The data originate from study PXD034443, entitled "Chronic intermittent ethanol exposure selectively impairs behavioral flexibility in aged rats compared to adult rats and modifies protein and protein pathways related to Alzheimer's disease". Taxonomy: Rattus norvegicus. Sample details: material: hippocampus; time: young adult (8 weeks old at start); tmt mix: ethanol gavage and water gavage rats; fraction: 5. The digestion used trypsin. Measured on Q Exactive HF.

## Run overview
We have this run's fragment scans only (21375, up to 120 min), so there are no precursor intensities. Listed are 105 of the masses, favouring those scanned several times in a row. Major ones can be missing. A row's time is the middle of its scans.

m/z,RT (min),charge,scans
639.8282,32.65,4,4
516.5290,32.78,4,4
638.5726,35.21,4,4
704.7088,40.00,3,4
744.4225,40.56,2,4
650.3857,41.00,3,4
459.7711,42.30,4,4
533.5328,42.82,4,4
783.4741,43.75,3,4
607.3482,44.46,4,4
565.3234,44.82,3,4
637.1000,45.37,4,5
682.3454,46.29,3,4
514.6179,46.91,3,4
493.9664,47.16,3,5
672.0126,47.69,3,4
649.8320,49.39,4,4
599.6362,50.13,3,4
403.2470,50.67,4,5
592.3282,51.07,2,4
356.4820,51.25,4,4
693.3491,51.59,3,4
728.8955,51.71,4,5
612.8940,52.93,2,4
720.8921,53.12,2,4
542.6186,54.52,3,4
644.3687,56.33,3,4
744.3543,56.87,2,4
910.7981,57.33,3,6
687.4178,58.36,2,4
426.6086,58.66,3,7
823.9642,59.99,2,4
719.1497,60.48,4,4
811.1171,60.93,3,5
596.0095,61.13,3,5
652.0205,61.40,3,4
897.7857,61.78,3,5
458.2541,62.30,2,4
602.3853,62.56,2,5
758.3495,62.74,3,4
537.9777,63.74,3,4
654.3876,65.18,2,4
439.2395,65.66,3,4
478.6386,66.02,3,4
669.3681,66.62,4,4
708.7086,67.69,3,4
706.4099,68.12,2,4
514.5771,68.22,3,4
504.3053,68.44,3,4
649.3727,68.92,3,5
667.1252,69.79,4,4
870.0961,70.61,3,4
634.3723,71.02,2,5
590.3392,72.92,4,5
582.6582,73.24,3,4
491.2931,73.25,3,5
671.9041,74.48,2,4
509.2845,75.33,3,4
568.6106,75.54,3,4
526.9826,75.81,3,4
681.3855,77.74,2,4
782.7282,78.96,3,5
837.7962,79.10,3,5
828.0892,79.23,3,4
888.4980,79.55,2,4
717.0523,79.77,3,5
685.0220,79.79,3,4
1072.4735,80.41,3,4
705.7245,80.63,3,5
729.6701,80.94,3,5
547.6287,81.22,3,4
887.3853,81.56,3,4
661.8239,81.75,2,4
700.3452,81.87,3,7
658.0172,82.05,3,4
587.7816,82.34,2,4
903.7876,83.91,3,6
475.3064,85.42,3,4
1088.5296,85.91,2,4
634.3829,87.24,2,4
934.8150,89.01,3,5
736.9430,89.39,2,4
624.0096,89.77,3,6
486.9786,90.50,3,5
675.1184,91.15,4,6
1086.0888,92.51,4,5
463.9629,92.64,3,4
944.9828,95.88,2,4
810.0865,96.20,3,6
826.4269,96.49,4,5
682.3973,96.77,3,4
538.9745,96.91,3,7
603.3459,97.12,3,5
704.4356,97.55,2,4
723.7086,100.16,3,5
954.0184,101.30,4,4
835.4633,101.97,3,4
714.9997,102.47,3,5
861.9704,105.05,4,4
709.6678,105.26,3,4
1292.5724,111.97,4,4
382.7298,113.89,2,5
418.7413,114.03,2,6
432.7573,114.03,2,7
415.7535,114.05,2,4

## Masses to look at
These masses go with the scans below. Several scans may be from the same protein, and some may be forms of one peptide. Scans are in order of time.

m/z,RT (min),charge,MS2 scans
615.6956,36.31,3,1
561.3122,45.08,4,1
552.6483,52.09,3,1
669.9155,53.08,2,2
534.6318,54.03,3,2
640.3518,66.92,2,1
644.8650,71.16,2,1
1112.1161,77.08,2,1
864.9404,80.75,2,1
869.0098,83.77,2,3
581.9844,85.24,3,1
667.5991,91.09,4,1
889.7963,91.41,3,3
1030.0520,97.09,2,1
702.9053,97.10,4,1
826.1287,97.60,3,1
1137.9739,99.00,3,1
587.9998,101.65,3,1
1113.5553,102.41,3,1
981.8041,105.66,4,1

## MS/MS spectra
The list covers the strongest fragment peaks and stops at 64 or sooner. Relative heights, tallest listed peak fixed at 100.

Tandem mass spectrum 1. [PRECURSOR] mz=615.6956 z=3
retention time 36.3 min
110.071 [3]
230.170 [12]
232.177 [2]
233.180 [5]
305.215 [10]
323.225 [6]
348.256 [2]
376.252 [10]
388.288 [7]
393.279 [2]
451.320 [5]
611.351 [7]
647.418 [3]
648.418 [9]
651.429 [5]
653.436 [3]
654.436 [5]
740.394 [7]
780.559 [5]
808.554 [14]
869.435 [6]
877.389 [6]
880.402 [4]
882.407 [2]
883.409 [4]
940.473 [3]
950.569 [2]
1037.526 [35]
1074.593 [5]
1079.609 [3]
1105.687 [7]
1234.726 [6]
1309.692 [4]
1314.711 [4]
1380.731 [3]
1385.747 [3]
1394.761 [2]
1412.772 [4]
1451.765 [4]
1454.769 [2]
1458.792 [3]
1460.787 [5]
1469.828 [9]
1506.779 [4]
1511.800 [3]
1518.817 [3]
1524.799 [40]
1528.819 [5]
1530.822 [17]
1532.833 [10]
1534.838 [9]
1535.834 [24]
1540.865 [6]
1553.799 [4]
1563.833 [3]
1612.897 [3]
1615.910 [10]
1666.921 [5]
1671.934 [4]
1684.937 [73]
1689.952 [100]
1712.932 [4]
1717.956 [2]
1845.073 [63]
Peak identities: y(1) +K[TMTpro] 451.320; y(2) +C[Carbamidomethyl] 611.351; y(3) +E 740.394; y(4) +E 869.435; y(5) +A 940.473; y(6) +P 1037.526; y(7) +K[TMTpro] 1469.828; b(1) +[TMTpro]-A 376.252; b(2) +K[TMTpro] 808.554; b(5) +PAE 1105.687; b(6) +E 1234.726; b(7) +C[Carbamidomethyl] 1394.761; a(1) 348.256; a(2) 780.559; p 1845.073; whole tag 305.215
Best candidate: [TMTpro]-AK[TMTpro]PAEEC[Carbamidomethyl]K[TMTpro]
Probability: 99%

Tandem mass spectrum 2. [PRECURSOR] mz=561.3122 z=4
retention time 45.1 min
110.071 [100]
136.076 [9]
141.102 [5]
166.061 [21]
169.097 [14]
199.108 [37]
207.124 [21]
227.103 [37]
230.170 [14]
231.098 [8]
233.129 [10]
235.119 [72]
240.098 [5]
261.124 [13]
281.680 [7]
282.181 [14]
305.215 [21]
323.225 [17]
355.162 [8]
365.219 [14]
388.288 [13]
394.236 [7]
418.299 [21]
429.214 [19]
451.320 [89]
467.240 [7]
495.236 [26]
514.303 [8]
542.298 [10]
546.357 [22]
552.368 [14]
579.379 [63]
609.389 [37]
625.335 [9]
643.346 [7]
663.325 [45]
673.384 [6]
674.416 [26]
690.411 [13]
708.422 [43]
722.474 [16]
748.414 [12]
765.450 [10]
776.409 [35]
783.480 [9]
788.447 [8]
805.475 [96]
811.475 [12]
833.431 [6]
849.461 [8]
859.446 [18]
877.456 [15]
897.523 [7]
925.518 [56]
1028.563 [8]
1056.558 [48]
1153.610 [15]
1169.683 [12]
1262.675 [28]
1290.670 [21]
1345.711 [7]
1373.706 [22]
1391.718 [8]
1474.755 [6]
Peak identities: y(1) +K[TMTpro] 451.320; y(2) +T 552.368; y(3) +G 609.389; y(4) +L 722.474; b(1) +[TMTpro]-L 418.299; b(2) +Q 546.357; b(3) +Q 674.416; b(4) +H 811.475; b(5) +N 925.518; b(6) +M 1056.558; b(7) +P 1153.610; b(8) +H 1290.670; b(9) +T 1391.718; b(9)-H2O 1373.706; a(4) 783.480; a(5) 897.523; a(6) 1028.563; a(8) 1262.675; immonium H 110.071; whole tag 305.215
Best candidate: [TMTpro]-LQQHNMPHTELGTK[TMTpro]
Probability: 99%

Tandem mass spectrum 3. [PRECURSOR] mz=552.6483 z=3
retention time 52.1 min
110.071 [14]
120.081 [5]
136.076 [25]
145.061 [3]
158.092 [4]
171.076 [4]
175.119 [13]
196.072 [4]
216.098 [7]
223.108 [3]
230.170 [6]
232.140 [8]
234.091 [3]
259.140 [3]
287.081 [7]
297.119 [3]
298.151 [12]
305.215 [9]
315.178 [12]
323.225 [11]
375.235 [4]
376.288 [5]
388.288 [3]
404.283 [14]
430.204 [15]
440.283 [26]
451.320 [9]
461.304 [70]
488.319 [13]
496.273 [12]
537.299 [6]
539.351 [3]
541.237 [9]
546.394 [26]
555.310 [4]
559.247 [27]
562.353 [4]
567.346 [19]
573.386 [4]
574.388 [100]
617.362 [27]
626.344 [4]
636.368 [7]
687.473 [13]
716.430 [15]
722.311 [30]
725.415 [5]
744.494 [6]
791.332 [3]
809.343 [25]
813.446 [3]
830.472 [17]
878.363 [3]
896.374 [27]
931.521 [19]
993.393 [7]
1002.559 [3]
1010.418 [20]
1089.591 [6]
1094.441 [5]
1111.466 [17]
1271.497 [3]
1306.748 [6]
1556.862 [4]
Peak identities: y(1) +R 175.119; y(3) +VT 375.235; y(4) +L 488.319; y(5) +E 617.362; y(6) +V 716.430; y(7) +N 830.472; y(8) +T 931.521; y(9) +A 1002.559; y(10) +S 1089.591; b(1) +[TMTpro]-V 404.283; b(2) +Y 567.346; b(4) +SA 725.415; y(1)-NH3 158.092; y(2)-NH3 259.140; y(7)-NH3 813.446; b(3)-H2O 636.368; a(1) 376.288; a(2) 539.351; immonium Y 136.076; whole tag 305.215
Best candidate: [TMTpro]-VYSATNVELVTR
Probability: 99%

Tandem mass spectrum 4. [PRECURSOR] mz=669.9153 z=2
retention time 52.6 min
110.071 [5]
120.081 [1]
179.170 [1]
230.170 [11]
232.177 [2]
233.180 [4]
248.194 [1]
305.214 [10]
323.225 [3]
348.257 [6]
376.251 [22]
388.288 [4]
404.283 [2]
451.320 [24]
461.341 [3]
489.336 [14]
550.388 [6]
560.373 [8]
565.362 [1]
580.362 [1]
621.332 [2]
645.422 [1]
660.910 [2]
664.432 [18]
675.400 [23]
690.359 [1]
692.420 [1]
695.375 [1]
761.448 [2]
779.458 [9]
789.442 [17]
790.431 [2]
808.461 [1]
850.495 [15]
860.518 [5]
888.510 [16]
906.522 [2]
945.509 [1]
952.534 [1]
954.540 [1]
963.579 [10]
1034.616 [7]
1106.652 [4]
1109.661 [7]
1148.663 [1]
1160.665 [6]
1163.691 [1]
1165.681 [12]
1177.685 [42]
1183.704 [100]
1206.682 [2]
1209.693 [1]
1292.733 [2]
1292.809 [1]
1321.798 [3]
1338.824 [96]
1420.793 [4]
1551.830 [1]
Peak identities: y(1) +K[TMTpro] 451.320; y(2) +V 550.388; y(3) +N 664.432; y(4) +D 779.458; y(5) +A 850.495; y(6) +I 963.579; b(1) +[TMTpro]-A 376.251; b(2) +I 489.336; b(3) +A 560.373; b(4) +D 675.400; b(5) +N 789.442; b(6) +V 888.510; y(4)-H2O 761.448; a(1) 348.257; a(2) 461.341; a(6) 860.518; p-H2O++ 660.910; p 1338.824; whole tag 305.214
Best candidate: [TMTpro]-AIADNVK[TMTpro]
Probability: 99%

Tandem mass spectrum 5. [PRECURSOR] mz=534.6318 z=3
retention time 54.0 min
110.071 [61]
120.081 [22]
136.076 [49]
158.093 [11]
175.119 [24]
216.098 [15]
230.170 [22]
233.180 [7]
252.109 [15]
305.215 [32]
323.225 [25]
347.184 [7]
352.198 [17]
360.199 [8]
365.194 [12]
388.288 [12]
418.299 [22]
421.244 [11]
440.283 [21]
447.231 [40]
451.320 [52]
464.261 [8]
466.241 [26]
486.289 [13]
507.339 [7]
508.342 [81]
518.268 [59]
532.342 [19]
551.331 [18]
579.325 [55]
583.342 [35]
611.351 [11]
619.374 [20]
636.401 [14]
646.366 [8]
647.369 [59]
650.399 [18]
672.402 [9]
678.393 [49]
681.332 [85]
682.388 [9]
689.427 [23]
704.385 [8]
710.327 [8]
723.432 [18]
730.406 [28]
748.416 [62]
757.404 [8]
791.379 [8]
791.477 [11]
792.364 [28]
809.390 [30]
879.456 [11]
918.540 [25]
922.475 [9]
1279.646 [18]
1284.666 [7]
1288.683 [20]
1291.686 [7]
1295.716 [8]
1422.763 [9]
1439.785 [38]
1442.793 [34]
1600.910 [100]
Peak identities: y(1) +K[TMTpro] 451.320; y(2) +G 508.342; y(3) +Q 636.401; y(4) +S 723.432; b(1) +[TMTpro]-L 418.299; b(2) +N 532.342; b(3) +D 647.369; b(4) +T 748.416; b(5) +M 879.456; b(4)-H2O 730.406; a(3) 619.374; whole tag 305.215
Best candidate: [TMTpro]-LNDTMSQGK[TMTpro]
Probability: 99%

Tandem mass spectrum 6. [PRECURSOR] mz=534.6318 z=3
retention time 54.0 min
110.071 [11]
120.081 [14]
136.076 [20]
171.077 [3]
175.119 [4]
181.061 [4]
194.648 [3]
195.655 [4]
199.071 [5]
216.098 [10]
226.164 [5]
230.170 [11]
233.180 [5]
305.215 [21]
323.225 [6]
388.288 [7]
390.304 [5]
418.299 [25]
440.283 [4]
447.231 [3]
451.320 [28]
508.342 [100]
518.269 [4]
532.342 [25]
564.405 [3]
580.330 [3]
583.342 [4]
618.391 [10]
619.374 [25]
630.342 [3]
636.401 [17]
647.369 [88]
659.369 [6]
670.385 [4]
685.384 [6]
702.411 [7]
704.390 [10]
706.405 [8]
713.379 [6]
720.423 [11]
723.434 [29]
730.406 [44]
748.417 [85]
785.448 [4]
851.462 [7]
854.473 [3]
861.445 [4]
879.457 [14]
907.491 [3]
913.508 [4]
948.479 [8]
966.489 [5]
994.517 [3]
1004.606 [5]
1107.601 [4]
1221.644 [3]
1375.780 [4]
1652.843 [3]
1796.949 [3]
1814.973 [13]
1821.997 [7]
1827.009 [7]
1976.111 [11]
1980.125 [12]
The same precursor as scan 5 and at about the same time. Shared peaks include that scan's b(2), b(3), b(4), b(5), y(1), y(2), y(3) and y(4).
Peak identities: y(1) +K[TMTpro] 451.320; y(1)++ 226.164; y(2) +G 508.342; y(3) +Q 636.401; y(4) +S 723.434; y(5) +M 854.473; b(1) +[TMTpro]-L 418.299; b(2) +N 532.342; b(3) +D 647.369; b(4) +T 748.417; b(5) +M 879.457; b(6) +S 966.489; y(3)-H2O 618.391; y(4)-NH3 706.405; b(3)-NH3 630.342; b(4)-H2O 730.406; b(5)-H2O 861.445; b(6)-H2O 948.479; a(1) 390.304; a(3) 619.374; a(4) 720.423; a(5) 851.462; int SQ 216.098; whole tag 305.215
Best candidate: [TMTpro]-LNDTMSQGK[TMTpro]
Probability: 99%

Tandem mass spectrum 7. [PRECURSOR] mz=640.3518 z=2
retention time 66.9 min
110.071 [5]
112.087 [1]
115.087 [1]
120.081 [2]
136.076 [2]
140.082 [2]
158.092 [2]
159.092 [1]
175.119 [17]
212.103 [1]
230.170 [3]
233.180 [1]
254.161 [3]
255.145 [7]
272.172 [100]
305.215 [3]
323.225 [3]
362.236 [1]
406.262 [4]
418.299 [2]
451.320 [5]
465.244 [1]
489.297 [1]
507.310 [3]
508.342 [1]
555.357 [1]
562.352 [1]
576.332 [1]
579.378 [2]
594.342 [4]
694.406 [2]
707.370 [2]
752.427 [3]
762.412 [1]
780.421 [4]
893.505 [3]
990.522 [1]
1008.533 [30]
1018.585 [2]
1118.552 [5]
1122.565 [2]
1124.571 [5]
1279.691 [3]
Peak identities: y(1) +R 175.119; y(2) +P 272.172; b(1) +[TMTpro]-T 406.262; b(2) +T 507.310; b(3) +S 594.342; b(4) +W 780.421; b(5) +L 893.505; b(6) +D 1008.533; y(1)-NH3 158.092; y(2)-H2O 254.161; y(2)-NH3 255.145; b(2)-H2O 489.297; b(3)-H2O 576.332; b(4)-H2O 762.412; b(6)-H2O 990.522; a(4) 752.427; p 1279.691; immonium R-NH3 112.087; immonium W 159.092; whole tag 305.215
Best candidate: [TMTpro]-TTSWLDPR
Probability: 65%
Alternative assignments: [TMTpro]-TTSWIDPR - 35%

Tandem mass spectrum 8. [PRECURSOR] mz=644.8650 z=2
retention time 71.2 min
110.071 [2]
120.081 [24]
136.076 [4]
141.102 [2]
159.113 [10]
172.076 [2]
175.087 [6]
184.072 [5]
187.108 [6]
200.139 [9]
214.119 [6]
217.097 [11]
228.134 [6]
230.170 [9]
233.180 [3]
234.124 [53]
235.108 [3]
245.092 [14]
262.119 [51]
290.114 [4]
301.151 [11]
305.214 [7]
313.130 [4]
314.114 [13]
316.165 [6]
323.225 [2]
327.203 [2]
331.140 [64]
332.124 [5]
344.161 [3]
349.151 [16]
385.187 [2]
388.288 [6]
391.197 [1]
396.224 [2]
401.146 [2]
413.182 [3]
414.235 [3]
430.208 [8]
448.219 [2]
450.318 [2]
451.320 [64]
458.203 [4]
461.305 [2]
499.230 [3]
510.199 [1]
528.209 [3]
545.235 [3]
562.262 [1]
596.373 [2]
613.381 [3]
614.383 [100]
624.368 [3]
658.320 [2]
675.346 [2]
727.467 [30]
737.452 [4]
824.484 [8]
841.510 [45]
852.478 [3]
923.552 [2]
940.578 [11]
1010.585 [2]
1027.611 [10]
Peak identities: y(1) +K[TMTpro] 451.320; y(2) +Y 614.383; y(3) +L 727.467; y(4) +N 841.510; y(5) +V 940.578; y(6) +S 1027.611; b(2) +NF 262.119; b(3) +S 349.151; b(4) +V 448.219; b(5) +N 562.262; b(6) +L 675.346; y(2)-H2O 596.373; y(4)-NH3 824.484; y(5)-NH3 923.552; y(6)-NH3 1010.585; b(2)-NH3 245.092; b(3)-H2O 331.140; b(3)-NH3 332.124; b(4)-H2O 430.208; b(5)-NH3 545.235; b(6)-NH3 658.320; a(2) 234.124; int SV-CO 159.113; int SV 187.108; int NL-CO 200.139; int VN 214.119; int FS-H2O 217.097; int NL 228.134; int FS 235.108; int SVN 301.151; int VNL 327.203; int NLY 391.197; int SVNL 414.235; immonium F 120.081; immonium Y 136.076; whole tag 305.214
Best candidate: NFSVNLYK[TMTpro]
Probability: 99%

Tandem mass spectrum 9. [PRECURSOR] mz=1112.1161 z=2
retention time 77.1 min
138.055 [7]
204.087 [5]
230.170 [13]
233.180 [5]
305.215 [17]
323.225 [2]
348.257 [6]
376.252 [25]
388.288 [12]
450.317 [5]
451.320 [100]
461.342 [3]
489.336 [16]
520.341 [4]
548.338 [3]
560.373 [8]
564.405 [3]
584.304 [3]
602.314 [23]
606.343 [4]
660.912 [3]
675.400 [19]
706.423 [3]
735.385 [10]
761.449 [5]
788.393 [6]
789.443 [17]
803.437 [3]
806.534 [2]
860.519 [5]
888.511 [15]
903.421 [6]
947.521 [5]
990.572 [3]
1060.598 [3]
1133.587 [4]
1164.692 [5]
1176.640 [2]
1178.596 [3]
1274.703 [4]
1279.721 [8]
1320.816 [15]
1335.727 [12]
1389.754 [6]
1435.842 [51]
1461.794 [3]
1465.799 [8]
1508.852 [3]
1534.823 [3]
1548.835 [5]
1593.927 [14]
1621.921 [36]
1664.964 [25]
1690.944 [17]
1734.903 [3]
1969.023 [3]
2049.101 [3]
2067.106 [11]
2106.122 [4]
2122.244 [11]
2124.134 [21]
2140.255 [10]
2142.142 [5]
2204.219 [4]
Against scan 4, this peptide measures about 884.40 Da heavier. Recurring here: that scan's b(1), b(2), b(3), b(4), b(5), b(6) and y(1). Shifted by that mass: that scan's y(3) to 1548.835 (y(7) here), y(5) to 1734.903 (y(9) here).
Peak identities: y(1) +K[TMTpro] 451.320; y(2) +C[Trioxidation] 602.314; y(3) +W 788.393; y(4) +D 903.421; y(5) +K[TMTpro] 1335.727; y(7) +NV 1548.835; y(9) +AD 1734.903; b(1) +[TMTpro]-A 376.252; b(2) +I 489.336; b(3) +A 560.373; b(4) +D 675.400; b(5) +N 789.443; b(6) +V 888.511; b(7) +K[TMTpro] 1320.816; b(7)++ 660.912; b(8) +D 1435.842; b(9) +W 1621.921; y(2)-H2O 584.304; a(1) 348.257; a(2) 461.342; a(5) 761.449; a(6) 860.519; a(9) 1593.927; int K[TMTpro]D-CO 520.341; int K[TMTpro]D 548.338; whole tag 305.215
Best candidate: [TMTpro]-AIADNVK[TMTpro]DWC[Trioxidation]K[TMTpro]
Probability: 90%

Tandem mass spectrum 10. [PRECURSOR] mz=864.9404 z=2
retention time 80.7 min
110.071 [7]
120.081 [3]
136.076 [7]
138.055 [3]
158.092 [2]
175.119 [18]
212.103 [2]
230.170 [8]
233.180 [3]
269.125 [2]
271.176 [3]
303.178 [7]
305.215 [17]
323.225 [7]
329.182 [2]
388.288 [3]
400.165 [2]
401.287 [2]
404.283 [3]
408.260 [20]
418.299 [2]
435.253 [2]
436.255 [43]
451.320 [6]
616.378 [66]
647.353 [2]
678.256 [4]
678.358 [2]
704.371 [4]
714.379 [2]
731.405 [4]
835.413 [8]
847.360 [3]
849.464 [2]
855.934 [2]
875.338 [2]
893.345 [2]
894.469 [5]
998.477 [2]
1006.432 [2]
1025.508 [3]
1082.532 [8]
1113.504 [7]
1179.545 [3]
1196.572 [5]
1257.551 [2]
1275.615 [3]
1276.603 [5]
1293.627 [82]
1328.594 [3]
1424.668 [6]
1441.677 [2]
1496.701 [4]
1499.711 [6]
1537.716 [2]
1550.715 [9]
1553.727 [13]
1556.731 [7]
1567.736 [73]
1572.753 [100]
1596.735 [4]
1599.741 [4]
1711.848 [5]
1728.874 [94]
Peak identities: y(1) +R 175.119; y(3) +LI 401.287; y(6) +GSA 616.378; y(7) +D 731.405; y(8) +Y 894.469; y(9) +M 1025.508; y(10) +G 1082.532; y(11) +N 1196.572; y(12) +P 1293.627; b(1) +[TMTpro]-M 436.255; b(3) +PN 647.353; b(4) +G 704.371; b(5) +M 835.413; b(6) +Y 998.477; b(7) +D 1113.504; b(9) +GS 1257.551; b(10) +A 1328.594; b(11) +L 1441.677; y(1)-NH3 158.092; y(2)-NH3 271.176; y(7)-NH3 714.379; y(11)-NH3 1179.545; y(12)-H2O 1275.615; y(12)-NH3 1276.603; a(1) 408.260; p-H2O++ 855.934; p 1728.874; int PN 212.103; int PNG 269.125; int GSAL 329.182; int PNGM 400.165; int PNGMYD 678.256; immonium Y 136.076; whole tag 305.215
Best candidate: [TMTpro]-MPNGMYDGSALIR
Probability: 99%

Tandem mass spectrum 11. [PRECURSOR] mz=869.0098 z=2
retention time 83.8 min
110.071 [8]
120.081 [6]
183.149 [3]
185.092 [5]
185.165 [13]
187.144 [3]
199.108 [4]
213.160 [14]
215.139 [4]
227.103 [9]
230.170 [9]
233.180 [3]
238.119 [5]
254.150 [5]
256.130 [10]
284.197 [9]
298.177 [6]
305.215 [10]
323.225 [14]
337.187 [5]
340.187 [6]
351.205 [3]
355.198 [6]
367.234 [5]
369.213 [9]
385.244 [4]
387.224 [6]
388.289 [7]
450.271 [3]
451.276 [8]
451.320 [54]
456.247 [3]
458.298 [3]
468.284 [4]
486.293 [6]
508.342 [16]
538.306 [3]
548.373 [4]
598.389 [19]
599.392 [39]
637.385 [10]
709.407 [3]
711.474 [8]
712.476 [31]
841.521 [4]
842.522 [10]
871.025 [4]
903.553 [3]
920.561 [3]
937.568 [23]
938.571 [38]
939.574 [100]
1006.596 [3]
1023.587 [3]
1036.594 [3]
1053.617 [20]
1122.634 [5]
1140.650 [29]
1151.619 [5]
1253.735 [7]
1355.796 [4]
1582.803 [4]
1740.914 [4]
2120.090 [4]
Peak identities: no assignments
Best candidate: no reliable match

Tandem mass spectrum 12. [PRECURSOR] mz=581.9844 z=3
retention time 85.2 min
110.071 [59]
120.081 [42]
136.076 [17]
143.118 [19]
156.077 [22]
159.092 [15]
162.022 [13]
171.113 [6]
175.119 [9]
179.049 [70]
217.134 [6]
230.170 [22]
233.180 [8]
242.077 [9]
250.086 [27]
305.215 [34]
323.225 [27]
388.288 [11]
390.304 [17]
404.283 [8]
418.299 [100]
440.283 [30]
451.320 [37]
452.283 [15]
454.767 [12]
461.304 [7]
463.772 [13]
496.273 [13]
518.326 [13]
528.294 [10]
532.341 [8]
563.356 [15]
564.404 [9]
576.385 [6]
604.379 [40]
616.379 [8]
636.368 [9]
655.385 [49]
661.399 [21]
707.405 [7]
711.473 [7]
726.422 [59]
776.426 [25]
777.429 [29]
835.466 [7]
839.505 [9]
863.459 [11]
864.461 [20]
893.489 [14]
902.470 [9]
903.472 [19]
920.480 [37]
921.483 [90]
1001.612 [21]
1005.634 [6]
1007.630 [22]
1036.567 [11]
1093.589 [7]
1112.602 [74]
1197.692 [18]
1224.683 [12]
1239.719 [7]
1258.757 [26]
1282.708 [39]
Peak identities: y(1) +C[Carbamidomethyl] 179.049; y(2) +A 250.086; b(1) +[TMTpro]-V 404.283; b(2) +N 518.326; b(3) +H 655.385; b(4) +A 726.422; b(5) +L 839.505; b(6)++ +S 463.772; b(7)++ +E 528.294; b(8) +G 1112.602; b(10) +LG 1282.708; b(6)-H2O++ 454.767; immonium H 110.071; whole tag 305.215
Best candidate: [TMTpro]-VNHALSEGLGVIAC[Carbamidomethyl]
Probability: 99%

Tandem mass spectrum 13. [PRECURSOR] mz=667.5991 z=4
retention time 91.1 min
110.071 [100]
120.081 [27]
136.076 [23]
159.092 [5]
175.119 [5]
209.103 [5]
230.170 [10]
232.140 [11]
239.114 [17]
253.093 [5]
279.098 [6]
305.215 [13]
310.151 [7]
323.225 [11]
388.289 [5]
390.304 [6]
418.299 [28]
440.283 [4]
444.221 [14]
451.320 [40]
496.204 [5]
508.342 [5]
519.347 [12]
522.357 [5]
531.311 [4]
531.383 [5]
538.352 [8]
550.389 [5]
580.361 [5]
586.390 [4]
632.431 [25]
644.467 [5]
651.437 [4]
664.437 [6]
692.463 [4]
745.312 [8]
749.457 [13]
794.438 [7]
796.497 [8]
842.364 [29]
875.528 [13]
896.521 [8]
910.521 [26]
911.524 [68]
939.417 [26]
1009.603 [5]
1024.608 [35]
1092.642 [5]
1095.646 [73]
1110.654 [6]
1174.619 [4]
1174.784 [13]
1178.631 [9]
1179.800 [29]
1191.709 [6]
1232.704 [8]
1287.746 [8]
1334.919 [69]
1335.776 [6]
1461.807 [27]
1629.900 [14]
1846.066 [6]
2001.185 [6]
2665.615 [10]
Peak identities: y(1) +R 175.119; y(2) +G 232.140; y(4) +PD 444.221; y(7) +GED 745.312; y(8) +P 842.364; y(9) +P 939.417; b(1) +[TMTpro]-I 418.299; b(3) +PA 586.390; b(4) +Y 749.457; b(5) +F 896.521; b(6) +I 1009.603; b(7) +T 1110.654; b(10) +VHD 1461.807; b(12) +PA 1629.900; b(7)-H2O 1092.642; b(8)-H2O 1191.709; a(1) 390.304; int PPGED 496.204; immonium H 110.071; immonium F 120.081; immonium Y 136.076; whole tag 305.215
Best candidate: [TMTpro]-IPAYFITVHDPAVPPGEDPDGR
Probability: 99%

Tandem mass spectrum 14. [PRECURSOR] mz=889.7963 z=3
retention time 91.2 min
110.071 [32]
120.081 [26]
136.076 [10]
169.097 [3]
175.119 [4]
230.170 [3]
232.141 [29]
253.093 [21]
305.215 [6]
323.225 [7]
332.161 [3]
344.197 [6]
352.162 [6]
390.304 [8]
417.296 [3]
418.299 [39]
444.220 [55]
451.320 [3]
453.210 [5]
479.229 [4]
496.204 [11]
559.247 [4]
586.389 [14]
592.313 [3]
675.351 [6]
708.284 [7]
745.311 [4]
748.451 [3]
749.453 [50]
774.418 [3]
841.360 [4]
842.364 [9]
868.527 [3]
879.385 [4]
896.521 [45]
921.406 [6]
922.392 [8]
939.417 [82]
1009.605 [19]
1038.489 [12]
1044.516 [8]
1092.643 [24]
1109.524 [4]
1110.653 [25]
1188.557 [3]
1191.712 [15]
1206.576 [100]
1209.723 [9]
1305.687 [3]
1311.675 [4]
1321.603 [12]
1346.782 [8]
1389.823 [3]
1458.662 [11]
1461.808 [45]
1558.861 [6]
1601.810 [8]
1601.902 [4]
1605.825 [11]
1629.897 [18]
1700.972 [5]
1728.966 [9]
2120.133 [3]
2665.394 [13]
The same neutral mass as scan 13, at another charge and at about the same time. Recurring here: scan 13's b(10), b(12), y(1), y(2), y(4), y(7), y(8) and y(9).
Peak identities: y(1) +R 175.119; y(2) +G 232.141; y(4) +PD 444.220; y(5) +D 559.247; y(7) +GE 745.311; y(8) +P 842.364; y(9) +P 939.417; y(10) +V 1038.489; y(11) +A 1109.524; y(12) +P 1206.576; y(13) +D 1321.603; y(14) +H 1458.662; b(1) +[TMTpro]-I 418.299; b(3) +PA 586.389; b(4) +Y 749.453; b(5) +F 896.521; b(6) +I 1009.605; b(7) +T 1110.653; b(8) +V 1209.723; b(9) +H 1346.782; b(10) +D 1461.808; b(11) +P 1558.861; b(12) +A 1629.897; b(13) +V 1728.966; y(9)-H2O 921.406; y(9)-NH3 922.392; y(12)-H2O 1188.557; b(7)-H2O 1092.643; b(8)-H2O 1191.712; a(1) 390.304; a(5) 868.527; a(12) 1601.902; a(13) 1700.972; int PA 169.097; int HD 253.093; int PAY 332.161; int VHD 352.162; int TVHD 453.210; int PAYF 479.229; int PPGED 496.204; int PAYFI 592.313; immonium H 110.071; immonium F 120.081; immonium Y 136.076; whole tag 305.215
Best candidate: [TMTpro]-IPAYFITVHDPAVPPGEDPDGR
Probability: 99%

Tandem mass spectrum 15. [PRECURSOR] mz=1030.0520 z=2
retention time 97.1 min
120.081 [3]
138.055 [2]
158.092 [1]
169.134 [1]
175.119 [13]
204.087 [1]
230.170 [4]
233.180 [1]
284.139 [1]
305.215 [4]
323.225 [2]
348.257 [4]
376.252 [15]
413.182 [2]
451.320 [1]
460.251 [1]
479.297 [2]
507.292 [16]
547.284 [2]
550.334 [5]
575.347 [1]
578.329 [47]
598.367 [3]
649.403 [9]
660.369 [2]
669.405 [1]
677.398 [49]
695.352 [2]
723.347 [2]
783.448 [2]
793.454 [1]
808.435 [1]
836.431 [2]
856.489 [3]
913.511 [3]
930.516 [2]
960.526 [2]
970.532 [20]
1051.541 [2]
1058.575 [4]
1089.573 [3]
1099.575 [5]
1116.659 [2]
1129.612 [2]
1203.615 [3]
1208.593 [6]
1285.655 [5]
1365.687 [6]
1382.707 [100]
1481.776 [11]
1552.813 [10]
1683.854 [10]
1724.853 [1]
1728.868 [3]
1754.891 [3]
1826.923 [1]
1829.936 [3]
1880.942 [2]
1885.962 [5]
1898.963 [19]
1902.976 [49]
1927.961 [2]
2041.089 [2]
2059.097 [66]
Peak identities: y(1) +R 175.119; y(4) +AVD 460.251; y(5) +S 547.284; y(6) +L 660.369; y(8) +PV 856.489; y(9) +G 913.511; y(10) +G 970.532; y(11) +E 1099.575; y(12) +W 1285.655; y(13) +P 1382.707; y(14) +V 1481.776; y(15) +A 1552.813; y(16) +M 1683.854; b(1) +[TMTpro]-A 376.252; b(2) +M 507.292; b(3) +A 578.329; b(4) +V 677.398; b(6) +PW 960.526; b(7) +E 1089.573; b(9) +GG 1203.615; y(1)-NH3 158.092; y(13)-NH3 1365.687; a(1) 348.257; a(2) 479.297; a(3) 550.334; a(4) 649.403; p 2059.097; int PW 284.139; int PWE 413.182; whole tag 305.215
Best candidate: [TMTpro]-AMAVPWEGGPVLSAVDR
Probability: 99%

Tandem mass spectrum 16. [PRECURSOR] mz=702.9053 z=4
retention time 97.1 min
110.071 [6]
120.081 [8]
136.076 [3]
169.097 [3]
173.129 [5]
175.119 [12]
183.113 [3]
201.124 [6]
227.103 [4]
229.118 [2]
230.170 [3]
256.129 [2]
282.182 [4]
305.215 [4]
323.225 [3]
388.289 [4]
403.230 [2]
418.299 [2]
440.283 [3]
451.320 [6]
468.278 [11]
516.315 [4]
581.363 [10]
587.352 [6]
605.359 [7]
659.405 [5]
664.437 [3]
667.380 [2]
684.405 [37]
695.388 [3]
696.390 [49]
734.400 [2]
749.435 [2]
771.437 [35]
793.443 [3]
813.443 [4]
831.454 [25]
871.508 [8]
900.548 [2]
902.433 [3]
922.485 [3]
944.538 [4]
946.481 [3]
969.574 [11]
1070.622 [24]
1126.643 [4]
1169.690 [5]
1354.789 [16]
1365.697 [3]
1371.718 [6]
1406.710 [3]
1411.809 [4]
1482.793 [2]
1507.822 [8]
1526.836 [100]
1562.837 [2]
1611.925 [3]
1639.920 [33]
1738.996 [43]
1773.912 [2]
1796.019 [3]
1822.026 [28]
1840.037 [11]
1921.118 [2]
Peak identities: y(1) +R 175.119; y(3) +LD 403.230; y(4) +L 516.315; y(5) +A 587.352; y(6) +P 684.405; y(7) +S 771.437; y(9) +VV 969.574; y(10) +T 1070.622; y(11) +V 1169.690; b(1) +[TMTpro]-Y 468.278; b(2) +I 581.363; b(3) +D 696.390; b(4) +P 793.443; b(5) +E 922.485; b(6) +K[TMTpro] 1354.789; b(7) +G 1411.809; b(8) +D 1526.836; b(9) +I 1639.920; b(10) +V 1738.996; b(11) +T 1840.037; y(6)-NH3 667.380; b(11)-H2O 1822.026; a(1) 440.283; a(9) 1611.925; int PA 169.097; int VT-CO 173.129; int VT-H2O 183.113; int VT 201.124; int PE 227.103; int ID 229.118; int SPA 256.129; int PAL 282.182; int K[TMTpro]GD 605.359; int PEK[TMTpro] 659.405; int EK[TMTpro]GD 734.400; int PEK[TMTpro]GD 831.454; int PEK[TMTpro]GDI 944.538; immonium Y 136.076; whole tag 305.215
Best candidate: [TMTpro]-YIDPEK[TMTpro]GDIVTVVSPALLDR
Probability: 99%

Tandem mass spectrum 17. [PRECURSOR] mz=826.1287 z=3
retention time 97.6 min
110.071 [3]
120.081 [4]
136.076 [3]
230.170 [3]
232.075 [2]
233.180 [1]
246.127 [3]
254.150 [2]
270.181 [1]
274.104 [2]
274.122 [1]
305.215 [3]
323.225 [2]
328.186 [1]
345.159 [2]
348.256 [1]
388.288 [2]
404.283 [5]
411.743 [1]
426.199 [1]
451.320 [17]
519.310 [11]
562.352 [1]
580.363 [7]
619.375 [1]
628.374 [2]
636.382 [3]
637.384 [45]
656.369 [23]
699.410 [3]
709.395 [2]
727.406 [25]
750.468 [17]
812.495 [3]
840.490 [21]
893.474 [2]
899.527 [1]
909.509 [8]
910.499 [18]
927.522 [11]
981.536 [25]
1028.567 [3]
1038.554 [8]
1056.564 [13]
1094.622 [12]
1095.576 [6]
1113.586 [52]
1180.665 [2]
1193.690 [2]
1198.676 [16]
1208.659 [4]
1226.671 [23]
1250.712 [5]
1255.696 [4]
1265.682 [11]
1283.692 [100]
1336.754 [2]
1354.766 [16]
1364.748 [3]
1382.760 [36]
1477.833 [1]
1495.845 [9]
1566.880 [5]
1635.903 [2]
Peak identities: y(1) +K[TMTpro] 451.320; y(2) +E 580.363; y(3) +G 637.384; y(4) +I 750.468; y(5) +C[Carbamidomethyl] 910.499; y(6) +A 981.536; y(7) +I 1094.622; y(8) +V 1193.690; y(9) +G 1250.712; b(1) +[TMTpro]-V 404.283; b(2) +N[Deamidated] 519.310; b(3) +H 656.369; b(4) +A 727.406; b(5) +L 840.490; b(6) +S 927.522; b(7) +E 1056.564; b(8) +G 1113.586; b(9) +L 1226.671; b(10) +G 1283.692; b(11) +V 1382.760; b(12) +I 1495.845; b(13) +A 1566.880; y(2)-H2O 562.352; y(3)-H2O 619.375; y(5)-NH3 893.474; b(4)-H2O 709.395; b(5)-H2O++ 411.743; b(6)-H2O 909.509; b(7)-H2O 1038.554; b(8)-H2O 1095.576; b(9)-H2O 1208.659; b(10)-H2O 1265.682; b(11)-H2O 1364.748; b(12)-H2O 1477.833; a(3) 628.374; a(4) 699.410; a(5) 812.495; a(6) 899.527; a(7) 1028.567; a(9) 1198.676; a(10) 1255.696; a(11) 1354.766; int AC[Carbamidomethyl] 232.075; int C[Carbamidomethyl]I-CO 246.127; int LGV 270.181; int SEG 274.104; int C[Carbamidomethyl]I 274.122; int IAC[Carbamidomethyl] 345.159; immonium H 110.071; whole tag 305.215
Best candidate: [TMTpro]-VN[Deamidated]HALSEGLGVIAC[Carbamidomethyl]IGEK[TMTpro]
Probability: 99%

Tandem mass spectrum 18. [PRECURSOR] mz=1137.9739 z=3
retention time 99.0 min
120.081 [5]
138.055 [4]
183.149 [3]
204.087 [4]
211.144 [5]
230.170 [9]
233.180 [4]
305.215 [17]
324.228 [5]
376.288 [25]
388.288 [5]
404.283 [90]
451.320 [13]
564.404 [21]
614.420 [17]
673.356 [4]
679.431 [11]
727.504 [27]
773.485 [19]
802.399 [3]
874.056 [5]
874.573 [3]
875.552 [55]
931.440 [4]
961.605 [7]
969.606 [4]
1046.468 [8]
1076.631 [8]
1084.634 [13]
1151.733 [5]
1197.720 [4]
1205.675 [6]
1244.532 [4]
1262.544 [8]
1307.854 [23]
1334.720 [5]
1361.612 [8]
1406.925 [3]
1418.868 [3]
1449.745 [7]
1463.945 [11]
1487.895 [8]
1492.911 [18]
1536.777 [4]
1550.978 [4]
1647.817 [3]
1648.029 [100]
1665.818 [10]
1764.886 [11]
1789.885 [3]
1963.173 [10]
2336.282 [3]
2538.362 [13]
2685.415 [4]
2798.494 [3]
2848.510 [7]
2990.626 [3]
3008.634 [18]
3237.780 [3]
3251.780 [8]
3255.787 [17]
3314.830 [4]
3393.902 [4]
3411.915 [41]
Peak identities: y(1) +K[TMTpro] 451.320; y(2) +L 564.404; y(3) +D 679.431; y(5) +PV 875.552; y(6) +K[TMTpro] 1307.854; y(7) +V 1406.925; y(8) +G 1463.945; y(9) +S 1550.978; y(10) +P 1648.029; y(11)++ +V 874.056; y(13) +SE 1963.173; y(16) +EED 2336.282; y(18) +SD 2538.362; y(19) +F 2685.415; y(20) +L 2798.494; y(22) +PL 3008.634; b(1) +[TMTpro]-V 404.283; b(3) +PL 614.420; b(4) +L 727.504; b(5) +F 874.573; b(6) +S 961.605; b(7) +D 1076.631; b(8) +E 1205.675; b(9) +E 1334.720; b(10) +D 1449.745; b(11) +S 1536.777; b(12) +E 1665.818; b(13) +V 1764.886; b(21) 2848.510; y(22)-H2O 2990.626; b(12)-H2O 1647.817; a(1) 376.288; p 3411.915; int PL-CO 183.149; int PL 211.144; int PLL 324.228; int PLLFSD 673.356; int PSGVK[TMTpro] 773.485; immonium F 120.081; whole tag 305.215
Best candidate: [TMTpro]-VPLLFSDEEDSEVPSGVK[TMTpro]PVDLK[TMTpro]
Probability: 99%

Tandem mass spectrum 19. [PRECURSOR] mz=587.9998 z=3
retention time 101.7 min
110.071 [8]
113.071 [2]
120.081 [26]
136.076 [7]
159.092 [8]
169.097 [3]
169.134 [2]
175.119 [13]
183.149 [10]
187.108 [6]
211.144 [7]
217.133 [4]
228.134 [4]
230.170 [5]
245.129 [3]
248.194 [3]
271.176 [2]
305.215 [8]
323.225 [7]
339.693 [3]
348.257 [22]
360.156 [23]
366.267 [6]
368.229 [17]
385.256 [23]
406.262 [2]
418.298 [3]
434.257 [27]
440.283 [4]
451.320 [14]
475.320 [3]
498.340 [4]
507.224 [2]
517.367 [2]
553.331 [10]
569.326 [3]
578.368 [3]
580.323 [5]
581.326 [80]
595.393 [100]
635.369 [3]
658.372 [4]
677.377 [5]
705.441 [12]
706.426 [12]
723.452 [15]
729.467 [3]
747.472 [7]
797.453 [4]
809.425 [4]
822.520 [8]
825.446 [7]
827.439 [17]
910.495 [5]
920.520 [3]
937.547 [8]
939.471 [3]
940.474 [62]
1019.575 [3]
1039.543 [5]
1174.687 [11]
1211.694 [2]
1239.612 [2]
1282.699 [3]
Peak identities: y(1) +R 175.119; y(3) +PL 385.256; y(4) +I 498.340; y(5) +P 595.393; y(6) +Q 723.452; y(7) +V 822.520; y(8) +D 937.547; b(1) +[TMTpro]-E 434.257; b(2) +F 581.326; b(4) +PF 825.446; b(5) +D 940.474; b(6) +V 1039.543; y(2)-NH3 271.176; y(3)-NH3 368.229; y(5)-NH3 578.368; y(6)-NH3 706.426; y(8)-NH3 920.520; a(1) 406.262; a(2) 553.331; a(4) 797.453; int PI-CO 183.149; int PI 211.144; int FP-CO 217.133; int VQ 228.134; int FP 245.129; int PFD 360.156; int FPFD 507.224; immonium F 120.081; whole tag 305.215
Best candidate: [TMTpro]-EFPFDVQPIPLR
Probability: 99%

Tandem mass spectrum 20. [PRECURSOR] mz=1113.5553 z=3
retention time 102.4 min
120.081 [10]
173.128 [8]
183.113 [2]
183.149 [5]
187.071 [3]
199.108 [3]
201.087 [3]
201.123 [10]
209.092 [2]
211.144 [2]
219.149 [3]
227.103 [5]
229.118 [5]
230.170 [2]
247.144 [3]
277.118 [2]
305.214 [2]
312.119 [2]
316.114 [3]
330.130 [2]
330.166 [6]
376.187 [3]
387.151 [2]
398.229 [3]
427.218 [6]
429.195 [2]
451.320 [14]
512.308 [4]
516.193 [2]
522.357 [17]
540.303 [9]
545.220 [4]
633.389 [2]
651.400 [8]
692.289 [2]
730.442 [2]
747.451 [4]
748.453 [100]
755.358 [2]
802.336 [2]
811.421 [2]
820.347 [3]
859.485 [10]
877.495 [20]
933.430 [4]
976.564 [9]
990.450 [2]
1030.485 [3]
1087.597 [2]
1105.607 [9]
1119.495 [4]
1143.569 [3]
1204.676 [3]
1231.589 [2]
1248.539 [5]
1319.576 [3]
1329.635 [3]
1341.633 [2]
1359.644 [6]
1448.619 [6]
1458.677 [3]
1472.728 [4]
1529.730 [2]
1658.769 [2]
Peak identities: y(1) +K[TMTpro] 451.320; y(2) +A 522.357; y(3) +E 651.400; y(4) +P 748.453; y(5) +E 877.495; y(6) +V 976.564; y(7) +E 1105.607; y(8) +V 1204.676; b(2) +SL 201.123; b(3) +E 330.166; b(4) +P 427.218; b(5) +L 540.303; b(8) +PSS 811.421; b(12) 1231.589; b(14) +GA 1359.644; b(15) +L 1472.728; y(3)-H2O 633.389; y(4)-H2O 730.442; y(5)-H2O 859.485; y(7)-H2O 1087.597; b(2)-H2O 183.113; b(14)-H2O 1341.633; a(2) 173.128; a(5) 512.308; int PL-CO 183.149; int GE 187.071; int EP-CO 199.108; int EA 201.087; int EP-H2O 209.092; int PL 211.144; int FV-CO 219.149; int EP 227.103; int VE 229.118; int FV 247.144; int EF 277.118; int EEA-H2O 312.119; int GEE 316.114; int EEA 330.130; int EFV 376.187; int GEEA 387.151; int LGEE 429.195; int PSSGTD 545.220; immonium F 120.081; whole tag 305.214
Best candidate: SLEPLPSSGTDFGALGEEAEFVEVEPEAK[TMTpro]
Probability: 99%

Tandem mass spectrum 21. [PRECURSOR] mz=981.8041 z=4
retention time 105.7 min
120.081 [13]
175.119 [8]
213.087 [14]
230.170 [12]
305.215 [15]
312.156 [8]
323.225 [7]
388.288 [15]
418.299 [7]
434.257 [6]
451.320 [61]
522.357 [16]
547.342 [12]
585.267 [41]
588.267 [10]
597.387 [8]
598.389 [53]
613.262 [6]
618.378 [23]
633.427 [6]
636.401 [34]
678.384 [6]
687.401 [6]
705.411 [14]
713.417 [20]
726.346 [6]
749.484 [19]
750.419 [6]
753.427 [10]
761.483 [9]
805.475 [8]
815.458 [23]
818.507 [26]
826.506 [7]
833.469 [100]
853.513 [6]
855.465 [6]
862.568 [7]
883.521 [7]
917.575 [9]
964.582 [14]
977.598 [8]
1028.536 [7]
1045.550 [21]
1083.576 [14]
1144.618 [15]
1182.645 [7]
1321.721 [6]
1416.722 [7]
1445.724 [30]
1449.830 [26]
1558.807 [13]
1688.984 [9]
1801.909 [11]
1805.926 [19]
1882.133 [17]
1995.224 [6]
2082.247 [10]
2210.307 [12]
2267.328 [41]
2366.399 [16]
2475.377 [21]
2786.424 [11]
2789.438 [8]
Peak identities: y(1) +K[TMTpro] 451.320; y(2) +A 522.357; y(3) +N 636.401; y(4) +I 749.484; y(5) +I 862.568; y(6) +D 977.598; y(10) 1449.830; y(11) +K[TMTpro] 1882.133; y(12) +L 1995.224; y(13) +S 2082.247; y(15) +GA 2210.307; y(16) +G 2267.328; y(17) +V 2366.399; b(1) +[TMTpro]-E 434.257; b(2) +L 547.342; b(3) +A 618.378; b(4) +S 705.411; b(5) +Q 833.469; b(7) +PD 1045.550; b(8) +V 1144.618; b(11) +D[Dehydrated]GF 1445.724; b(12) +L 1558.807; b(19) 2475.377; b(4)-H2O 687.401; b(5)-H2O 815.458; a(5) 805.475; int PD 213.087; int PDV 312.156; int PEFVD 588.267; int PDVD[Dehydrated]GF 613.262; int SLK[TMTpro] 633.427; immonium F 120.081; whole tag 305.215
Best candidate: [TMTpro]-ELASQPDVD[Dehydrated]GFLVGGASLK[TMTpro]PEFVDIINAK[TMTpro]
Probability: 85%

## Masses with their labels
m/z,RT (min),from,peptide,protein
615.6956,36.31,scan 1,[TMTpro]-AK[TMTpro]PAEEC[Carbamidomethyl]K[TMTpro],Magi2
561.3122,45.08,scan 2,[TMTpro]-LQQHNMPHTELGTK[TMTpro],Magi2
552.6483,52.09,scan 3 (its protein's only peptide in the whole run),[TMTpro]-VYSATNVELVTR,Ankrd13d (rests on one peptide)
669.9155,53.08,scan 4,[TMTpro]-AIADNVK[TMTpro],Tpi1
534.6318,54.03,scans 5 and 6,[TMTpro]-LNDTMSQGK[TMTpro],Ndufaf5
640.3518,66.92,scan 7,[TMTpro]-TTSWLDPR (I or L uncertain),Magi2 (or a close relative)
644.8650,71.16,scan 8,NFSVNLYK[TMTpro],Samm50
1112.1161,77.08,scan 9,[TMTpro]-AIADNVK[TMTpro]DWC[Trioxidation]K[TMTpro],Tpi1
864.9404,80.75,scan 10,[TMTpro]-MPNGMYDGSALIR,Chd4
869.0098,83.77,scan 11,unassigned,-
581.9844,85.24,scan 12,[TMTpro]-VNHALSEGLGVIAC[Carbamidomethyl],Tpi1
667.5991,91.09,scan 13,[TMTpro]-IPAYFITVHDPAVPPGEDPDGR,Vars1
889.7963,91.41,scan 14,[TMTpro]-IPAYFITVHDPAVPPGEDPDGR,Vars1
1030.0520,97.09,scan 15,[TMTpro]-AMAVPWEGGPVLSAVDR,Washc2
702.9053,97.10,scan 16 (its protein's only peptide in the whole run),[TMTpro]-YIDPEK[TMTpro]GDIVTVVSPALLDR,Cdh13 (rests on one peptide)
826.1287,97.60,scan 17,[TMTpro]-VN[Deamidated]HALSEGLGVIAC[Carbamidomethyl]IGEK[TMTpro],Tpi1
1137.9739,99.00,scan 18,[TMTpro]-VPLLFSDEEDSEVPSGVK[TMTpro]PVDLK[TMTpro],Washc2
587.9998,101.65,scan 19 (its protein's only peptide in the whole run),[TMTpro]-EFPFDVQPIPLR,Aida (rests on one peptide)
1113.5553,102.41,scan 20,SLEPLPSSGTDFGALGEEAEFVEVEPEAK[TMTpro],Samm50
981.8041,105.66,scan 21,[TMTpro]-ELASQPDVD[Dehydrated]GFLVGGASLK[TMTpro]PEFVDIINAK[TMTpro],Tpi1

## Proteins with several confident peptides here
- Scans 1, 2 and 7: 3 peptides of Membrane-associated guanylate kinase, WW and PDZ domain-containing protein 2 (Magi2, O88382). These scans cover residues 327-334, 339-346 and 387-400 of its 1277 residues. 1 of the peptides could also come from a close relative.
- Scans 4, 9, 12, 17 and 21: 5 peptides of Triosephosphate isomerase (Tpi1, P48500). These scans cover residues 114-131, 150-160 and 220-248 of its 249 residues.
- Scans 8 and 20: 2 peptides of Sorting and assembly machinery component 50 homolog (Samm50, Q6AXV4). These scans cover residues 8-36 and 187-194 of its 469 residues.
- Scans 15 and 18: 2 peptides of WASH complex subunit 2 (Washc2, Q80X08). These scans cover residues 715-737 and 1085-1101 of its 1328 residues.